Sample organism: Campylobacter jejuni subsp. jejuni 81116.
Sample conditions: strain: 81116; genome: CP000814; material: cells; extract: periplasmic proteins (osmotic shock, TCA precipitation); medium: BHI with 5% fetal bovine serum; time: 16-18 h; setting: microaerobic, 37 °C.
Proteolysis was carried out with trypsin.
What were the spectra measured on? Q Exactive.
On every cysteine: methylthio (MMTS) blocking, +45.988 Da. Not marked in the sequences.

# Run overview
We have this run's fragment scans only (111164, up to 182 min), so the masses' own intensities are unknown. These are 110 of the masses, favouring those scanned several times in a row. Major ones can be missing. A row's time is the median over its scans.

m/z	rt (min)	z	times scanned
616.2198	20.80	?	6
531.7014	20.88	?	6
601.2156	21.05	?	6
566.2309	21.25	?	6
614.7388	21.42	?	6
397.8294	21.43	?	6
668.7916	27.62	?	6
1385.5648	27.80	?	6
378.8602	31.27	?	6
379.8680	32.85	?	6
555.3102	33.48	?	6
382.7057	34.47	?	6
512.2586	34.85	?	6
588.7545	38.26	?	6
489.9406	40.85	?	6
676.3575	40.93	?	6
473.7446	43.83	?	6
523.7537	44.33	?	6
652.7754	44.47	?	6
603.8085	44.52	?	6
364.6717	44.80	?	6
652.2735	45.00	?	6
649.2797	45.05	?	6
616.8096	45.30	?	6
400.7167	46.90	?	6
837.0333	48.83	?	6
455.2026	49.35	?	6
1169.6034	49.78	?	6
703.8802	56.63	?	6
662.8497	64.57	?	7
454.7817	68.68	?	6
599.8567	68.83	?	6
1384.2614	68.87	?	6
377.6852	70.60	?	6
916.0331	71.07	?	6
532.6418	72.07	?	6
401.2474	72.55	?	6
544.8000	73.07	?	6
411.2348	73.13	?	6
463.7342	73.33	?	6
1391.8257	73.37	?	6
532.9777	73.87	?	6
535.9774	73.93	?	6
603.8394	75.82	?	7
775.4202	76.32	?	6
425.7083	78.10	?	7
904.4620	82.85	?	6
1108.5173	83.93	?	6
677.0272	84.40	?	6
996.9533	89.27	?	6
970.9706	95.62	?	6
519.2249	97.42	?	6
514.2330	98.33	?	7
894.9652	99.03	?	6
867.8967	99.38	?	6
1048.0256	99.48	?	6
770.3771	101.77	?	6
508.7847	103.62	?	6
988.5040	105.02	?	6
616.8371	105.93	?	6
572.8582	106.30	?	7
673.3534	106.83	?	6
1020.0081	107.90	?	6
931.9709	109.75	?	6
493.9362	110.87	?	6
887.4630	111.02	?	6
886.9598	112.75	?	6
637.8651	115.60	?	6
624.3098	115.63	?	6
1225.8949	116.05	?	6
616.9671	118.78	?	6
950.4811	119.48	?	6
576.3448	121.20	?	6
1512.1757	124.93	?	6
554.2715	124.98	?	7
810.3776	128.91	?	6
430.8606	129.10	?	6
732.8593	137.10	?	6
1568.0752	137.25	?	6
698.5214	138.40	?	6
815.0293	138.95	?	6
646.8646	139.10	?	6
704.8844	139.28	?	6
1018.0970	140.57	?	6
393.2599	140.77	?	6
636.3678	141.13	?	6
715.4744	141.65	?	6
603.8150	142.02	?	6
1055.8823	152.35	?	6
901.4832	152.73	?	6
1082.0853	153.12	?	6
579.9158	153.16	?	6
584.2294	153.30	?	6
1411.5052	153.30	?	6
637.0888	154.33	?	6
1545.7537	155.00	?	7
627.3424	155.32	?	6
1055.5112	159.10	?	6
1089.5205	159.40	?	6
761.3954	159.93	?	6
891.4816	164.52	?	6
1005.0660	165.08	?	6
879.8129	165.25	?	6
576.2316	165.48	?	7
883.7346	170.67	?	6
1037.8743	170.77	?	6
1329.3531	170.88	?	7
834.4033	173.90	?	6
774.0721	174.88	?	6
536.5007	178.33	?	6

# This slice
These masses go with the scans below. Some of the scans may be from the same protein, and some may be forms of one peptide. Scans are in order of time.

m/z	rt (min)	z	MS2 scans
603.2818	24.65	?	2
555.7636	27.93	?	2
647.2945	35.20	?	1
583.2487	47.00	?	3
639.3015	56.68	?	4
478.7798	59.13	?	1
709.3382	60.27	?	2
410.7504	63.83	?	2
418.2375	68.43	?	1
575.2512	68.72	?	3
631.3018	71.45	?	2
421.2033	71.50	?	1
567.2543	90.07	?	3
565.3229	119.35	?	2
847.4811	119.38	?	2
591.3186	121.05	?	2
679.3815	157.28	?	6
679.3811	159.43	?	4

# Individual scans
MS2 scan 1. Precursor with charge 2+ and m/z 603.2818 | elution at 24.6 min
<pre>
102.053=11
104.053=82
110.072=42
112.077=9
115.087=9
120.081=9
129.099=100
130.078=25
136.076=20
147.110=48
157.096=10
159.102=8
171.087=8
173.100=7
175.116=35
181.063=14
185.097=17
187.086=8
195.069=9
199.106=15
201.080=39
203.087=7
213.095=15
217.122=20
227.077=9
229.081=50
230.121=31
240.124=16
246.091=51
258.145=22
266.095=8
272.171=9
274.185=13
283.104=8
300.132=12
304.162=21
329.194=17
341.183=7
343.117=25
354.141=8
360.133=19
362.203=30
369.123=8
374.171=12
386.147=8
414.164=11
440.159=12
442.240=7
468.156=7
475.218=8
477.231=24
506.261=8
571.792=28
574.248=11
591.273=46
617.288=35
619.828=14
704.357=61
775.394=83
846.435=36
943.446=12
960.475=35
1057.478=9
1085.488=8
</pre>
Candidate: MNNAALNDSQK [firm]
Interpreted peaks: [(104.05, "immonium M"), (246.09, "b2"), (258.15, "y2-17"), (300.13, "int NNA"), (360.13, "b3"), (362.20, "y3"), (477.23, "y4"), (574.25, "y5-17"), (591.27, "y5"), (704.36, "y6"), (775.39, "y7"), (846.44, "y8"), (943.45, "y9-17"), (960.48, "y9")]

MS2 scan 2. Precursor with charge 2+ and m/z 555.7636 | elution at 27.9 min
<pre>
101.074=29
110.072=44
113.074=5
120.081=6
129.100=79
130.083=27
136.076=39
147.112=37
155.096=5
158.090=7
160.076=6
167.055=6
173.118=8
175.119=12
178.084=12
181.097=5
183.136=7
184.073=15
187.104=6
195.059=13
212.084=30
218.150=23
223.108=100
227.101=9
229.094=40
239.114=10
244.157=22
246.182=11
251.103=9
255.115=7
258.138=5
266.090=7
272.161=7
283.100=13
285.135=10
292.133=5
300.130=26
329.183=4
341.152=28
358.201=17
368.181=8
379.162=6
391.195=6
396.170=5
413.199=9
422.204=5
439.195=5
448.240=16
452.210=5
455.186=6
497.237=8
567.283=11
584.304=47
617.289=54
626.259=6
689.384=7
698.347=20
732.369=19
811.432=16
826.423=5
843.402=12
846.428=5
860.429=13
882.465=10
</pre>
Candidate: SYQFHTEAK [firm]
Interpreted peaks: [(110.07, "immonium H"), (120.08, "immonium F"), (136.08, "immonium Y"), (147.11, "y1"), (218.15, "y2"), (223.11, "a2"), (251.10, "b2"), (329.18, "y3-18"), (379.16, "b3"), (422.20, "y7-17^2"), (439.20, "int YQF"), (448.24, "y4"), (567.28, "y5-18"), (732.37, "y6"), (843.40, "y7-17"), (860.43, "y7")]
Further peaks fit a co-eluting peptide: NNALNPENPK [z=2] - b2 229.09, b3 300.13, y5 584.30, y6 698.35, y7 811.43, y8 882.47

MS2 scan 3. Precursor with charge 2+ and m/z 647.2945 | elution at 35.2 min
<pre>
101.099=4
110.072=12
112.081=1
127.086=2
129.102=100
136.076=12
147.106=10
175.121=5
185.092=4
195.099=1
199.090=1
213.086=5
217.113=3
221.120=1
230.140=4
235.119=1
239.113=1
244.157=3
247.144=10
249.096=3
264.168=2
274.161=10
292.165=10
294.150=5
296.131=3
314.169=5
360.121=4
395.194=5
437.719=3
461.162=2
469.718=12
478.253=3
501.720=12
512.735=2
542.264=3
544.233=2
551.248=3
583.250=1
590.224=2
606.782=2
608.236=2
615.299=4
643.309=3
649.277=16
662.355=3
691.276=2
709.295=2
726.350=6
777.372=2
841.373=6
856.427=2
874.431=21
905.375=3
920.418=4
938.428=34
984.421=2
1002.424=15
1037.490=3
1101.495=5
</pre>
Candidate: KYPDM[Oxidation]TFTM[Oxidation]K [firm]
Interpreted peaks: [(129.10, "y1-18"), (136.08, "immonium Y"), (264.17, "a2"), (292.17, "b2"), (294.15, "y2"), (395.19, "y3"), (469.72, "y8-64^2"), (501.72, "y8^2"), (542.26, "y4"), (551.25, "y9-64^2"), (583.25, "y9^2"), (615.30, "p-64^2"), (643.31, "y5"), (726.35, "y6-64"), (841.37, "y7-64"), (905.38, "y7"), (938.43, "y8-64"), (984.42, "y8-18"), (1002.42, "y8"), (1101.50, "y9-64")]

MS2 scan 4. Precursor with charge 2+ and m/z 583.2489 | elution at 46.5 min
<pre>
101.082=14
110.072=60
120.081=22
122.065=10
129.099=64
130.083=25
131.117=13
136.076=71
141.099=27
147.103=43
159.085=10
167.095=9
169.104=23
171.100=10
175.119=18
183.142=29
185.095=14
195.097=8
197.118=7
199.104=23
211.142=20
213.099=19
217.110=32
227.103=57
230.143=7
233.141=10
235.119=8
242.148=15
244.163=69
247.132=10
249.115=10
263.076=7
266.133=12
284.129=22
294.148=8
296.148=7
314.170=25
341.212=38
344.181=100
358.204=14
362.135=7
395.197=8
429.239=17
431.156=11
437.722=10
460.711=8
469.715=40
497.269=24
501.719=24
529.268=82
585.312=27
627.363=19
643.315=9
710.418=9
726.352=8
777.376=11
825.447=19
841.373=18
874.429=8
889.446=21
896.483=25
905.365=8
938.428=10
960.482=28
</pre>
Compared with scan 3, the neutral mass is about 128.09 Da lighter. Recurring here: scan 3's y2, y3, y5, y7 and y8^2.
Candidate: YPDM[Oxidation]TFTM[Oxidation]K [good]
Interpreted peaks: [(120.08, "immonium F"), (136.08, "immonium Y"), (294.15, "y2"), (395.20, "y3"), (501.72, "y8^2"), (643.32, "y5"), (726.35, "y6-64"), (841.37, "y7-64"), (905.37, "y7"), (938.43, "y8-64")]

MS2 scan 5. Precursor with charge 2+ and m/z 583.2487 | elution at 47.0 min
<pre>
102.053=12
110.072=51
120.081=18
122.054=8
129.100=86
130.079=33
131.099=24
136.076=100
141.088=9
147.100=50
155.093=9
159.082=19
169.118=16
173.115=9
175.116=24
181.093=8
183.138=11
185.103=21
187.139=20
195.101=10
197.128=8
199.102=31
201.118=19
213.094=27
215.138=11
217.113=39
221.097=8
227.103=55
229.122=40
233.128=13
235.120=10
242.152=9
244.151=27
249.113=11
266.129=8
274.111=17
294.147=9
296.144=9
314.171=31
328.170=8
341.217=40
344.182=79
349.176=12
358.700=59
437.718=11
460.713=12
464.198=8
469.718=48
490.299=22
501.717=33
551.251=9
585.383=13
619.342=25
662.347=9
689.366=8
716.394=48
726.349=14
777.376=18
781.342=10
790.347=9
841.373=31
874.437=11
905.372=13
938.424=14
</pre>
The same precursor as scan 4. The peaks in common include scan 4's y2, y7 and y8^2.
Candidate: YPDM[Oxidation]TFTM[Oxidation]K [good]
Interpreted peaks: [(120.08, "immonium F"), (136.08, "immonium Y"), (233.13, "a2"), (294.15, "y2"), (469.72, "y8-64^2"), (501.72, "y8^2"), (551.25, "p-64^2"), (726.35, "y6-64"), (790.35, "y6"), (841.37, "y7-64"), (905.37, "y7"), (938.42, "y8-64")]

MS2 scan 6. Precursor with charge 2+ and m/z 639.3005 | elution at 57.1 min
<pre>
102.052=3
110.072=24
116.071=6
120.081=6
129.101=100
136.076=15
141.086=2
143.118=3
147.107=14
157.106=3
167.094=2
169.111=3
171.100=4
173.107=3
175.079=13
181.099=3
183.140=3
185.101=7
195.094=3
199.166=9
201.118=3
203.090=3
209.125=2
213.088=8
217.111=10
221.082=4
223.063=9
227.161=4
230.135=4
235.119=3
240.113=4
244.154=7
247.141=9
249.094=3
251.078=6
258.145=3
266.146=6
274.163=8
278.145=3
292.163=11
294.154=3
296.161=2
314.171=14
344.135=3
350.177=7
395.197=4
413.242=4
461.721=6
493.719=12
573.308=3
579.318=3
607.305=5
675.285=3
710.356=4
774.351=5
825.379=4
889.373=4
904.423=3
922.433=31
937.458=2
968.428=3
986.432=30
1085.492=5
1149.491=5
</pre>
Relative to scan 3, the neutral mass is about 15.99 Da lighter. The peaks in common include that scan's b2, y2 and y3. Moved by the same mass, divided by the ion's charge: scan 3's y7 to 889.37, y8 to 986.43, y8^2 to 493.72.
Candidate: KYPDMTFTM[Oxidation]K [firm]
Interpreted peaks: [(120.08, "immonium F"), (129.10, "y1-18"), (136.08, "immonium Y"), (292.16, "b2"), (294.15, "y2"), (395.20, "y3"), (461.72, "y8-64^2"), (493.72, "y8^2"), (579.32, "y5-64"), (710.36, "y6-64"), (774.35, "y6"), (825.38, "y7-64"), (889.37, "y7"), (922.43, "y8-64"), (968.43, "y8-18"), (986.43, "y8"), (1085.49, "y9-64"), (1149.49, "y9")]

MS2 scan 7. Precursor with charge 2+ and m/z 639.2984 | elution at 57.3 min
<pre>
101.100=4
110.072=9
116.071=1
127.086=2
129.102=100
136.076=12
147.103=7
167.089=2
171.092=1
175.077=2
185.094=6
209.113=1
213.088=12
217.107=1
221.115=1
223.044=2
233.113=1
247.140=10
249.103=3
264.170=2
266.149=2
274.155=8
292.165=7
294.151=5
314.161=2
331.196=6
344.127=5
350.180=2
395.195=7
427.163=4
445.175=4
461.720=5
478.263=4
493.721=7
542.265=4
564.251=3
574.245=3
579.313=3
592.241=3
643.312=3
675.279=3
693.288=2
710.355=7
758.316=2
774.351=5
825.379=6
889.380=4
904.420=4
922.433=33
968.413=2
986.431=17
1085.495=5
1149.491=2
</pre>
Same precursor as scan 6 and at about the same time. Recurring here: that scan's b2, y2, y3, y6, y7, y8, y8^2 and y9.
Candidate: KYPDMTFTM[Oxidation]K [firm]
Interpreted peaks: [(129.10, "y1-18"), (136.08, "immonium Y"), (264.17, "a2"), (274.16, "b2-18"), (292.17, "b2"), (294.15, "y2"), (331.20, "y3-64"), (344.13, "int PDM"), (395.20, "y3"), (445.18, "int PDMT"), (461.72, "y8-64^2"), (478.26, "y4-64"), (493.72, "y8^2"), (542.27, "y4"), (579.31, "y5-64"), (592.24, "int PDMTF"), (643.31, "y5"), (693.29, "int PDMTFT"), (710.36, "y6-64"), (774.35, "y6"), (825.38, "y7-64"), (889.38, "y7"), (922.43, "y8-64"), (968.41, "y8-18"), (986.43, "y8"), (1085.50, "y9-64"), (1149.49, "y9")]

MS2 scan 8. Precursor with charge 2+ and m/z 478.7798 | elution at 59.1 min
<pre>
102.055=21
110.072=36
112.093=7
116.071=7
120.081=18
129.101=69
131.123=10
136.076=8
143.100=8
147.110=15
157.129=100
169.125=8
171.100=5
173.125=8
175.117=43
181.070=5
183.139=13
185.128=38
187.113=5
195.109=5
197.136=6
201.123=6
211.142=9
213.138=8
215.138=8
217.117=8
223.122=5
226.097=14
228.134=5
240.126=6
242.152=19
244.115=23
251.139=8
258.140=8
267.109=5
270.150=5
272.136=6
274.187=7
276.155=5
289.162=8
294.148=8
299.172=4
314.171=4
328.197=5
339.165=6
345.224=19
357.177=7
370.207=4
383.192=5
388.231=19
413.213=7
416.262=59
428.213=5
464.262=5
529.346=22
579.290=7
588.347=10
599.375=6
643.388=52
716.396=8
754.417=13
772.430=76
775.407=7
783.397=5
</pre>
Candidate: ALENIAAVR [firm]
Interpreted peaks: [(102.06, "immonium E"), (175.12, "y1"), (185.13, "b2"), (242.15, "int AAV"), (274.19, "y2"), (299.17, "int NIA"), (314.17, "b3"), (328.20, "y3-17"), (339.17, "int LEN-18"), (345.22, "y3"), (357.18, "int LEN"), (370.21, "int NIAA"), (416.26, "y4"), (428.21, "b4"), (529.35, "y5"), (643.39, "y6"), (754.42, "y7-18"), (772.43, "y7")]

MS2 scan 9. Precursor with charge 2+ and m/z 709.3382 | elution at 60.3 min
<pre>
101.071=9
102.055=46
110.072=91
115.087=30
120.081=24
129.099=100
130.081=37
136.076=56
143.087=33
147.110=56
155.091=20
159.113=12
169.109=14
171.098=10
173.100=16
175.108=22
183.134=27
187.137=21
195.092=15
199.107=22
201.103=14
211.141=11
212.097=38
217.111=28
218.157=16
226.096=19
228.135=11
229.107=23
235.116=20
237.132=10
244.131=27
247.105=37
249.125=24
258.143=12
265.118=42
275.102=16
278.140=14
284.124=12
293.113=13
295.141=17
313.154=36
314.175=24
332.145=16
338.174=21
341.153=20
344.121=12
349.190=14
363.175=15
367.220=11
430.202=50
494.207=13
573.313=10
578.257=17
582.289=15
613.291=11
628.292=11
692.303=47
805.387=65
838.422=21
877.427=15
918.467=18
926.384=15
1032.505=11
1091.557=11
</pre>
Candidate: AAENNLLNNDMAK [firm]
Interpreted peaks: [(102.06, "immonium E"), (115.09, "a2"), (147.11, "y1"), (244.13, "a3"), (349.19, "y3"), (578.26, "y5"), (613.29, "b6"), (692.30, "y6"), (805.39, "y7"), (918.47, "y8"), (1032.51, "y9")]

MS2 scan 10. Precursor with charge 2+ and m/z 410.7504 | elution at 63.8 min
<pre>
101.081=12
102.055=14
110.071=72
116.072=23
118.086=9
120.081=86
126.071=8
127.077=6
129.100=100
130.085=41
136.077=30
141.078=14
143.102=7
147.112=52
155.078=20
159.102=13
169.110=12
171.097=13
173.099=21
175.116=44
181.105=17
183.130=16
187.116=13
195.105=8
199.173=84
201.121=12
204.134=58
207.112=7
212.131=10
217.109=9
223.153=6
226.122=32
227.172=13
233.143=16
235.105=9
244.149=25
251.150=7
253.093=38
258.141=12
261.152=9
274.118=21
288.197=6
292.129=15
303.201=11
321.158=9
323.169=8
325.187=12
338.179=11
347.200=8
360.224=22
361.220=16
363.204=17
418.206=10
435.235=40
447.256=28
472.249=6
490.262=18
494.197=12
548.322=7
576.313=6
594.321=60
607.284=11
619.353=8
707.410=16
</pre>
Candidate: IIFSGVGK [firm]
Interpreted peaks: [(120.08, "immonium F"), (129.10, "y1-18"), (130.09, "y1-17"), (147.11, "y1"), (204.13, "y2"), (227.17, "b2"), (274.12, "int FSG-18"), (292.13, "int FSG"), (303.20, "y3"), (360.22, "y4"), (447.26, "y5"), (576.31, "y6-18"), (594.32, "y6"), (707.41, "y7")]
Further peaks fit a co-eluting peptide: HDPSGLALPYR [z=3] - b2 253.09, y2 338.18, y3 435.24, b5 494.20, b6 607.28, y5 619.35

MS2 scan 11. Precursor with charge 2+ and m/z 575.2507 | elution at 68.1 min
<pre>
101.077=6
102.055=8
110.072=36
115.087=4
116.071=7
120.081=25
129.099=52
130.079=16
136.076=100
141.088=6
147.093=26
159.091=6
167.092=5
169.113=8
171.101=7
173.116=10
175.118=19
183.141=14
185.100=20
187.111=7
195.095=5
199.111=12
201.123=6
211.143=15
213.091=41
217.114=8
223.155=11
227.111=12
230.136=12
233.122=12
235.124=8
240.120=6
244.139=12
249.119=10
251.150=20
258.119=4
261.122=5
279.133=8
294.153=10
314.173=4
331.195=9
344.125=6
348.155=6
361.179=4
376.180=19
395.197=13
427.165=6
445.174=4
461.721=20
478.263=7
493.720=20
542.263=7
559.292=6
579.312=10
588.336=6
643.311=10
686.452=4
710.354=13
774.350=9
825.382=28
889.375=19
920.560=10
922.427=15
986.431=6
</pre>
Relative to scan 5, the neutral mass is about 16.00 Da lighter. Shifted by that mass, divided by the ion's charge: scan 5's y6 to 774.35, y7 to 889.38, y8^2 to 493.72.
Candidate: YPDMTFTM[Oxidation]K [firm]
Interpreted peaks: [(120.08, "immonium F"), (136.08, "immonium Y"), (261.12, "b2"), (331.20, "y3-64"), (344.13, "int PDM"), (348.16, "a3"), (395.20, "y3"), (445.17, "int PDMT"), (461.72, "y8-64^2"), (478.26, "y4-64"), (493.72, "y8^2"), (542.26, "y4"), (579.31, "y5-64"), (643.31, "y5"), (710.35, "y6-64"), (774.35, "y6"), (825.38, "y7-64"), (889.38, "y7"), (922.43, "y8-64"), (986.43, "y8")]

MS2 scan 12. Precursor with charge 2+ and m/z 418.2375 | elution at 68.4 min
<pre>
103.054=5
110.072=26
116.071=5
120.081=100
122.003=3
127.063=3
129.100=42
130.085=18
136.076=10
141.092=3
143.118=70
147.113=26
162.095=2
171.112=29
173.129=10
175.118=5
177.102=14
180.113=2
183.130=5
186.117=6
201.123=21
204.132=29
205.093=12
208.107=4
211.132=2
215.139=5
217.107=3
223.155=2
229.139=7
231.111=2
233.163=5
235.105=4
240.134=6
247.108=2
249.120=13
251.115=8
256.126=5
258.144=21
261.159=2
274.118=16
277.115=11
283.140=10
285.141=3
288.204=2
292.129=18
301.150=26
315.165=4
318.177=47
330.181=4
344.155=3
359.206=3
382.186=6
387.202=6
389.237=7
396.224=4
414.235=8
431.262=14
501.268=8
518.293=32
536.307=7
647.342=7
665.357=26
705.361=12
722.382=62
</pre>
Candidate: IGFSLNGK [firm]
Interpreted peaks: [(120.08, "immonium F"), (130.09, "y1-17"), (143.12, "a2"), (147.11, "y1"), (171.11, "b2"), (173.13, "int SL-28"), (201.12, "int SL"), (204.13, "y2"), (235.11, "int FS"), (274.12, "int GFS-18"), (292.13, "int GFS"), (301.15, "y3-17"), (315.17, "int SLN"), (318.18, "b3"), (387.20, "b4-18"), (414.24, "y4-17"), (431.26, "y4"), (501.27, "y5-17"), (518.29, "b5"), (647.34, "y6-18"), (665.36, "y6"), (705.36, "y7-17"), (722.38, "y7")]

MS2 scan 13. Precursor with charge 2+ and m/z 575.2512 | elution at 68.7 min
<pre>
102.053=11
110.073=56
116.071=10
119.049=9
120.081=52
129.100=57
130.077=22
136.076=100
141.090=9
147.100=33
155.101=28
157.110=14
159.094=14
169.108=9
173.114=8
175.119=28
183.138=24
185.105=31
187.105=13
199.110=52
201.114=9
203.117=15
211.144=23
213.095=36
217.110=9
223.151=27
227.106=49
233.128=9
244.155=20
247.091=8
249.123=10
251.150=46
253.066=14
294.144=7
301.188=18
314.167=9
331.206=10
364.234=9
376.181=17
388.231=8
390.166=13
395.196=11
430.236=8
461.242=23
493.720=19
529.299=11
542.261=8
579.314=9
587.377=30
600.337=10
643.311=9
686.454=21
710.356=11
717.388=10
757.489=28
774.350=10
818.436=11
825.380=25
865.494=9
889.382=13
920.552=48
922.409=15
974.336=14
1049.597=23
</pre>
The same precursor as scan 11. The peaks in common include that scan's y3, y4, y5, y6, y7 and y8^2.
Candidate: YPDMTFTM[Oxidation]K [firm]
Interpreted peaks: [(120.08, "immonium F"), (136.08, "immonium Y"), (233.13, "a2"), (294.14, "y2"), (395.20, "y3"), (493.72, "y8^2"), (542.26, "y4"), (579.31, "y5-64"), (643.31, "y5"), (710.36, "y6-64"), (774.35, "y6"), (825.38, "y7-64"), (889.38, "y7")]

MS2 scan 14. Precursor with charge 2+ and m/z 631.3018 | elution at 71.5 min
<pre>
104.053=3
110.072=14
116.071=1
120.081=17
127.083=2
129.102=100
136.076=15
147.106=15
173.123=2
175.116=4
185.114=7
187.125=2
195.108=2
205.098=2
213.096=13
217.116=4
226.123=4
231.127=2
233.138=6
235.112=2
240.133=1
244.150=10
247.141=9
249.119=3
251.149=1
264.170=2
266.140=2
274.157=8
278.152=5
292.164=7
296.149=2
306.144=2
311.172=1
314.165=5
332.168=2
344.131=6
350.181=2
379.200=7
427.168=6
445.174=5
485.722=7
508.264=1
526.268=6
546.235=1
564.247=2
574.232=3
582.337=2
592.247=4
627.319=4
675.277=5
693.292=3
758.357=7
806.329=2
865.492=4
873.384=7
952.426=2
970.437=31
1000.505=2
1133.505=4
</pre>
Compared with scan 7, this peptide measures about 15.99 Da lighter. The peaks in common include that scan's b2. Shifted by that mass: scan 7's y2 to 278.15, y3 to 379.20, y4 to 526.27, y5 to 627.32, y6 to 758.36.
Candidate: KYPDMTFTMK [firm]
Interpreted peaks: [(104.05, "immonium M"), (120.08, "immonium F"), (129.10, "y1-18"), (136.08, "immonium Y"), (264.17, "a2"), (274.16, "b2-18"), (278.15, "y2"), (292.16, "b2"), (314.17, "y5^2"), (379.20, "y3"), (445.17, "int PDMT"), (485.72, "y8^2"), (508.26, "y4-18"), (526.27, "y4"), (592.25, "int PDMTF"), (627.32, "y5"), (693.29, "int PDMTFT"), (758.36, "y6"), (873.38, "y7"), (952.43, "y8-18"), (970.44, "y8"), (1133.51, "y9")]

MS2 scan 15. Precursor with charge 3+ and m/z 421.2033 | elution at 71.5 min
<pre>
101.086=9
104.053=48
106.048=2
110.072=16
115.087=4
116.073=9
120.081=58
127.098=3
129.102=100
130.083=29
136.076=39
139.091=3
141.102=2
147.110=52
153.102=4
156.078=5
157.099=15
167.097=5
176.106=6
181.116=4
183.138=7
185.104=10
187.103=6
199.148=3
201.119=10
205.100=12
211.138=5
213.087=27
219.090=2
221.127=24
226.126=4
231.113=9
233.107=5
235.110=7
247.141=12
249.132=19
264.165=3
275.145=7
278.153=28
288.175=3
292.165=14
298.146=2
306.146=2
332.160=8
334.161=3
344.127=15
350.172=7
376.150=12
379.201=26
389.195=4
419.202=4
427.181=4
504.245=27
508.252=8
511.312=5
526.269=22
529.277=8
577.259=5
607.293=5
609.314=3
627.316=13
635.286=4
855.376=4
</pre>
Same neutral mass as scan 14, at another charge and at about the same time. Recurring here: that scan's b2, y2, y3, y4 and y5.
Candidate: KYPDMTFTMK [firm]
Interpreted peaks: [(104.05, "immonium M"), (120.08, "immonium F"), (129.10, "y1-18"), (136.08, "immonium Y"), (278.15, "y2"), (292.17, "b2"), (332.16, "int TFT-18"), (344.13, "int PDM"), (350.17, "int TFT"), (376.15, "int YPD"), (379.20, "y3"), (504.25, "b4"), (526.27, "y4"), (607.29, "a5"), (627.32, "y5"), (635.29, "b5"), (855.38, "y7-18")]

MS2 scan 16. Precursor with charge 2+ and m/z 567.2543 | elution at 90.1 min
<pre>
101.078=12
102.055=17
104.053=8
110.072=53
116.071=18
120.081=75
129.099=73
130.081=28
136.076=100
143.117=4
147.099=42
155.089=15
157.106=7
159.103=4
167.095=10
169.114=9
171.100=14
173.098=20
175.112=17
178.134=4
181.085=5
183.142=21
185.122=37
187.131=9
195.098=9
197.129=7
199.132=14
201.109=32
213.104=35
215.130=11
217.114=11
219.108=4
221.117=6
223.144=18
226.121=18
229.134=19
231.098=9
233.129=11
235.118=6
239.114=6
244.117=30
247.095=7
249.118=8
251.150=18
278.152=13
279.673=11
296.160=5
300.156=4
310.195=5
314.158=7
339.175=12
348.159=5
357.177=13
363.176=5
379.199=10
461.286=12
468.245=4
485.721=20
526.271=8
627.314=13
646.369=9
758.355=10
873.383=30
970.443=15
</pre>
Relative to scan 11, this peptide measures about 15.99 Da lighter. Moved by the same mass: that scan's y3 to 379.20, y4 to 526.27, y5 to 627.31, y6 to 758.36, y7 to 873.38.
Candidate: YPDMTFTMK [firm]
Interpreted peaks: [(104.05, "immonium M"), (120.08, "immonium F"), (136.08, "immonium Y"), (233.13, "a2"), (278.15, "y2"), (314.16, "y5^2"), (348.16, "a3"), (379.20, "y3"), (485.72, "y8^2"), (526.27, "y4"), (627.31, "y5"), (758.36, "y6"), (873.38, "y7"), (970.44, "y8")]

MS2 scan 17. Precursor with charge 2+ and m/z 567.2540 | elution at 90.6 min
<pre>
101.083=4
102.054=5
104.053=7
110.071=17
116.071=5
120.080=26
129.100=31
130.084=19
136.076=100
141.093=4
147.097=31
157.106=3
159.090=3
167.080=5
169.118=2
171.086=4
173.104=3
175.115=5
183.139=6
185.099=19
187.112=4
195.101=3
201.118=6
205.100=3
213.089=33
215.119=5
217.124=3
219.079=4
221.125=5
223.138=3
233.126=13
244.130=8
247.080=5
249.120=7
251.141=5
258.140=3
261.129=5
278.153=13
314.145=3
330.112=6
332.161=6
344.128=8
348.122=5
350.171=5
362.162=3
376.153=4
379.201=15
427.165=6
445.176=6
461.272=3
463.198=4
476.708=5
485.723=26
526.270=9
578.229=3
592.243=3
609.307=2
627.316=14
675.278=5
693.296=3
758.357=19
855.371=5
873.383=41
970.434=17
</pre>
Same precursor as scan 16. The peaks in common include that scan's y2, y3, y4, y5, y6, y7, y8 and y8^2.
Candidate: YPDMTFTMK [firm]
Interpreted peaks: [(104.05, "immonium M"), (120.08, "immonium F"), (130.08, "y1-17"), (136.08, "immonium Y"), (213.09, "int PD"), (233.13, "a2"), (261.13, "y2-17"), (278.15, "y2"), (330.11, "int DMT-18"), (332.16, "int TFT-18"), (344.13, "int PDM"), (348.12, "int DMT"), (350.17, "int TFT"), (376.15, "b3"), (379.20, "y3"), (445.18, "int PDMT"), (485.72, "y8^2"), (526.27, "y4"), (592.24, "int PDMTF"), (609.31, "y5-18"), (627.32, "y5"), (693.30, "int PDMTFT"), (758.36, "y6"), (855.37, "y7-18"), (873.38, "y7"), (970.43, "y8")]

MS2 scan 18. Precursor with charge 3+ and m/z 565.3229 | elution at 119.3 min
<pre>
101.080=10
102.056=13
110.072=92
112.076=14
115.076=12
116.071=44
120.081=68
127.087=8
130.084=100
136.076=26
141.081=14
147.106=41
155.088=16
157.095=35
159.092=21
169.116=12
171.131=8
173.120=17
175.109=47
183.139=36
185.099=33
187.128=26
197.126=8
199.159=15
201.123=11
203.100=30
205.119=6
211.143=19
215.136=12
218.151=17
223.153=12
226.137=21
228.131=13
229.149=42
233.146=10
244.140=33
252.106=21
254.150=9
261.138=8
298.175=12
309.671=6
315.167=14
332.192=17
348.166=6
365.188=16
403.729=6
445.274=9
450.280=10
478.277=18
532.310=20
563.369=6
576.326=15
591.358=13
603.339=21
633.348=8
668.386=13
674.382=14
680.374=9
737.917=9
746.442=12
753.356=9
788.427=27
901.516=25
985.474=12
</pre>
Candidate: TTLLNHLLNAASLNAK [firm]
Interpreted peaks: [(110.07, "immonium H"), (130.08, "y1-17"), (175.11, "a2"), (201.12, "y2-17"), (203.10, "b2"), (218.15, "y2"), (298.18, "b3-18"), (315.17, "y3-17"), (332.19, "y3"), (445.27, "y4"), (478.28, "int LLNH"), (532.31, "y5"), (576.33, "y11^2"), (603.34, "y6"), (633.35, "y12^2"), (674.38, "y7"), (680.37, "b6"), (737.92, "y14-17^2"), (746.44, "y14^2"), (788.43, "y8"), (901.52, "y9")]

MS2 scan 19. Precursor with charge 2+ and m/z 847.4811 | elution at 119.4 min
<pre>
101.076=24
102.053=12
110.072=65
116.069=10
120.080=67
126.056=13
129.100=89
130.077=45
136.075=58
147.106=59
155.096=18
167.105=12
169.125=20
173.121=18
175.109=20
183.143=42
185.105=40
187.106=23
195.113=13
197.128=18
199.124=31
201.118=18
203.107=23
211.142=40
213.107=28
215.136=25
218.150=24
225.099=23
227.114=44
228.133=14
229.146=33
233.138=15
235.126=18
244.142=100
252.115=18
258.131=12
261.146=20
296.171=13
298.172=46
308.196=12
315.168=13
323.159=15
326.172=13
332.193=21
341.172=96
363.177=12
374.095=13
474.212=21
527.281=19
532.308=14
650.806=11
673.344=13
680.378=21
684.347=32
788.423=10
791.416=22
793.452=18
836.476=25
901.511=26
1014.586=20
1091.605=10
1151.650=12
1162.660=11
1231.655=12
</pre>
The same neutral mass as scan 18, at another charge and at about the same time. Shared peaks include scan 18's b6, y2, y3, y5, y8 and y9.
Candidate: TTLLNHLLNAASLNAK [firm]
Interpreted peaks: [(110.07, "immonium H"), (175.11, "a2"), (218.15, "y2"), (298.17, "b3-18"), (315.17, "y3-17"), (332.19, "y3"), (532.31, "y5"), (680.38, "b6"), (788.42, "y8"), (793.45, "b7"), (901.51, "y9"), (1014.59, "y10"), (1091.61, "b10"), (1151.65, "y11"), (1162.66, "b11")]

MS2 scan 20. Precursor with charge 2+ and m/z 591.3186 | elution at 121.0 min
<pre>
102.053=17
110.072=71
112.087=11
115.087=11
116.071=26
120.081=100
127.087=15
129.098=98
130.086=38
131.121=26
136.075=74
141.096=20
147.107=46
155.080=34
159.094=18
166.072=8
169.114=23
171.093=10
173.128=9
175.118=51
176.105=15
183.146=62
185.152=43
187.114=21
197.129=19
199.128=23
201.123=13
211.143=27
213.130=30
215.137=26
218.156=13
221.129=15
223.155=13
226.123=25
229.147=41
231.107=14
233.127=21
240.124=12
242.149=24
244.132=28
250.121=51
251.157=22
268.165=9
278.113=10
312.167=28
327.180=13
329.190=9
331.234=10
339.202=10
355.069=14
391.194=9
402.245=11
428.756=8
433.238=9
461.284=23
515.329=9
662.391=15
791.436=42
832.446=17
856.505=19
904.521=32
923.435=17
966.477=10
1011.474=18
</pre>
Candidate: NYIEFLNLR [firm]
Interpreted peaks: [(102.05, "immonium E"), (112.09, "immonium R-17"), (120.08, "immonium F"), (136.08, "immonium Y"), (175.12, "y1"), (250.12, "a2"), (278.11, "b2"), (391.19, "b3"), (402.25, "y3"), (515.33, "y4"), (662.39, "y5"), (791.44, "y6"), (904.52, "y7")]

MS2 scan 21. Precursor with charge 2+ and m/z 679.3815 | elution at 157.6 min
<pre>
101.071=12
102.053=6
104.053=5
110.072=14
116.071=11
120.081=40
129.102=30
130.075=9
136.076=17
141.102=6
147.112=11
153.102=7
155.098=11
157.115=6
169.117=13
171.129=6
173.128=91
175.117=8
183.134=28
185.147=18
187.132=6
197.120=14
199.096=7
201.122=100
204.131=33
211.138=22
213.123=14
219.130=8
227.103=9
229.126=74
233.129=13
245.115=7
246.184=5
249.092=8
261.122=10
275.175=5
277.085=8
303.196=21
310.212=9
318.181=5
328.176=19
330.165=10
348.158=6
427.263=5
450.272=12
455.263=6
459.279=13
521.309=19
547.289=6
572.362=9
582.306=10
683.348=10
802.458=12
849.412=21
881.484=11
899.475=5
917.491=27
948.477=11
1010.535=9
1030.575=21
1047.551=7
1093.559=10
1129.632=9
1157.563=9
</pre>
Candidate: DIVLDTEIGGVVK [firm]
Interpreted peaks: [(129.10, "y1-18"), (147.11, "y1"), (201.12, "a2"), (246.18, "y2"), (802.46, "y8"), (899.48, "b8"), (917.49, "y9"), (1030.58, "y10"), (1129.63, "y11")]

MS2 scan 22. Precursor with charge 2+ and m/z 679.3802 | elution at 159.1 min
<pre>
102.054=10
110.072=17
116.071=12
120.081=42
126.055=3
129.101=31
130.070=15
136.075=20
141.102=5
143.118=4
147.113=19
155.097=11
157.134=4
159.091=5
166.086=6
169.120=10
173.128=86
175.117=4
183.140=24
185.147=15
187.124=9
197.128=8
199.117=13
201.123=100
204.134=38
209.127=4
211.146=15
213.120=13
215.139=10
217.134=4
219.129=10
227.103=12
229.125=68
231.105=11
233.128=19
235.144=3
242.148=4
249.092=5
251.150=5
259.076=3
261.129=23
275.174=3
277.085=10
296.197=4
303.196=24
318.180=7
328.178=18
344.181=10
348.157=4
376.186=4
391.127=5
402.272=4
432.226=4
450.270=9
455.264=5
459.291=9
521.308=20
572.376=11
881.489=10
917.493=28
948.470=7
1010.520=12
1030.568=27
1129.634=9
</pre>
Same precursor as scan 21, but 2 min later. Recurring here: scan 21's y1, y9, y10 and y11.
Candidate: DIVLDTEIGGVVK [firm]
Interpreted peaks: [(102.05, "immonium E"), (129.10, "y1-18"), (147.11, "y1"), (201.12, "a2"), (344.18, "int TEI"), (402.27, "y4"), (459.29, "y5"), (572.38, "y6"), (917.49, "y9"), (1030.57, "y10"), (1129.63, "y11")]

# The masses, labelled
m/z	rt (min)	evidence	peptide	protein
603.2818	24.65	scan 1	MNNAALNDSQK	flaC
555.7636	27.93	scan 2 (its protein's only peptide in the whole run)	SYQFHTEAK	rfaD (rests on one peptide)
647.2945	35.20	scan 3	KYPDM[Oxidation]TFTM[Oxidation]K	Polyisoprenoid-binding protein (A0A5T0H1I7)
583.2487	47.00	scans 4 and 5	YPDM[Oxidation]TFTM[Oxidation]K	Polyisoprenoid-binding protein (A0A5T0H1I7)
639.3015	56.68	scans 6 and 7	KYPDMTFTM[Oxidation]K	Polyisoprenoid-binding protein (A0A5T0H1I7)
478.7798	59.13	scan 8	ALENIAAVR	flaC
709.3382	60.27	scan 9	AAENNLLNNDMAK	flaC
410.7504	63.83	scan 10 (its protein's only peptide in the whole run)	IIFSGVGK	lysA (rests on one peptide)
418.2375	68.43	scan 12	IGFSLNGK	Polyisoprenoid-binding protein (A0A5T0H1I7)
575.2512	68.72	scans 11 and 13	YPDMTFTM[Oxidation]K	Polyisoprenoid-binding protein (A0A5T0H1I7)
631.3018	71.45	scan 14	KYPDMTFTMK	Polyisoprenoid-binding protein (A0A5T0H1I7)
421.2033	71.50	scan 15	KYPDMTFTMK	Polyisoprenoid-binding protein (A0A5T0H1I7)
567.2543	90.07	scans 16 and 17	YPDMTFTMK	Polyisoprenoid-binding protein (A0A5T0H1I7)
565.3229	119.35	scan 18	TTLLNHLLNAASLNAK	pheT
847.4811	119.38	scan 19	TTLLNHLLNAASLNAK	pheT
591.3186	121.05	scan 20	NYIEFLNLR	pheT
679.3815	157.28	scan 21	DIVLDTEIGGVVK	Polyisoprenoid-binding protein (A0A5T0H1I7)
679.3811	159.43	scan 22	DIVLDTEIGGVVK	Polyisoprenoid-binding protein (A0A5T0H1I7)

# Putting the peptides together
- Scans 1, 8 and 9: 3 peptides of Secreted flagellin C (flaC, P0DPD2). These scans cover residues 25-33, 94-104 and 202-214 of its 249 residues.
- Scans 3, 4, 5, 6, 7, 11, 12, 13, 14, 15, 16, 17, 21 and 22: 4 peptides of Polyisoprenoid-binding protein (BLL34_07380, A0A5T0H1I7). These scans cover residues 98-107, 131-143 and 151-158 of its 190 residues.
- Scans 18, 19 and 20: 2 peptides of Phenylalanine--tRNA ligase beta subunit (pheT, Q9PP35). These scans cover residues 484-492 and 539-554 of its 773 residues.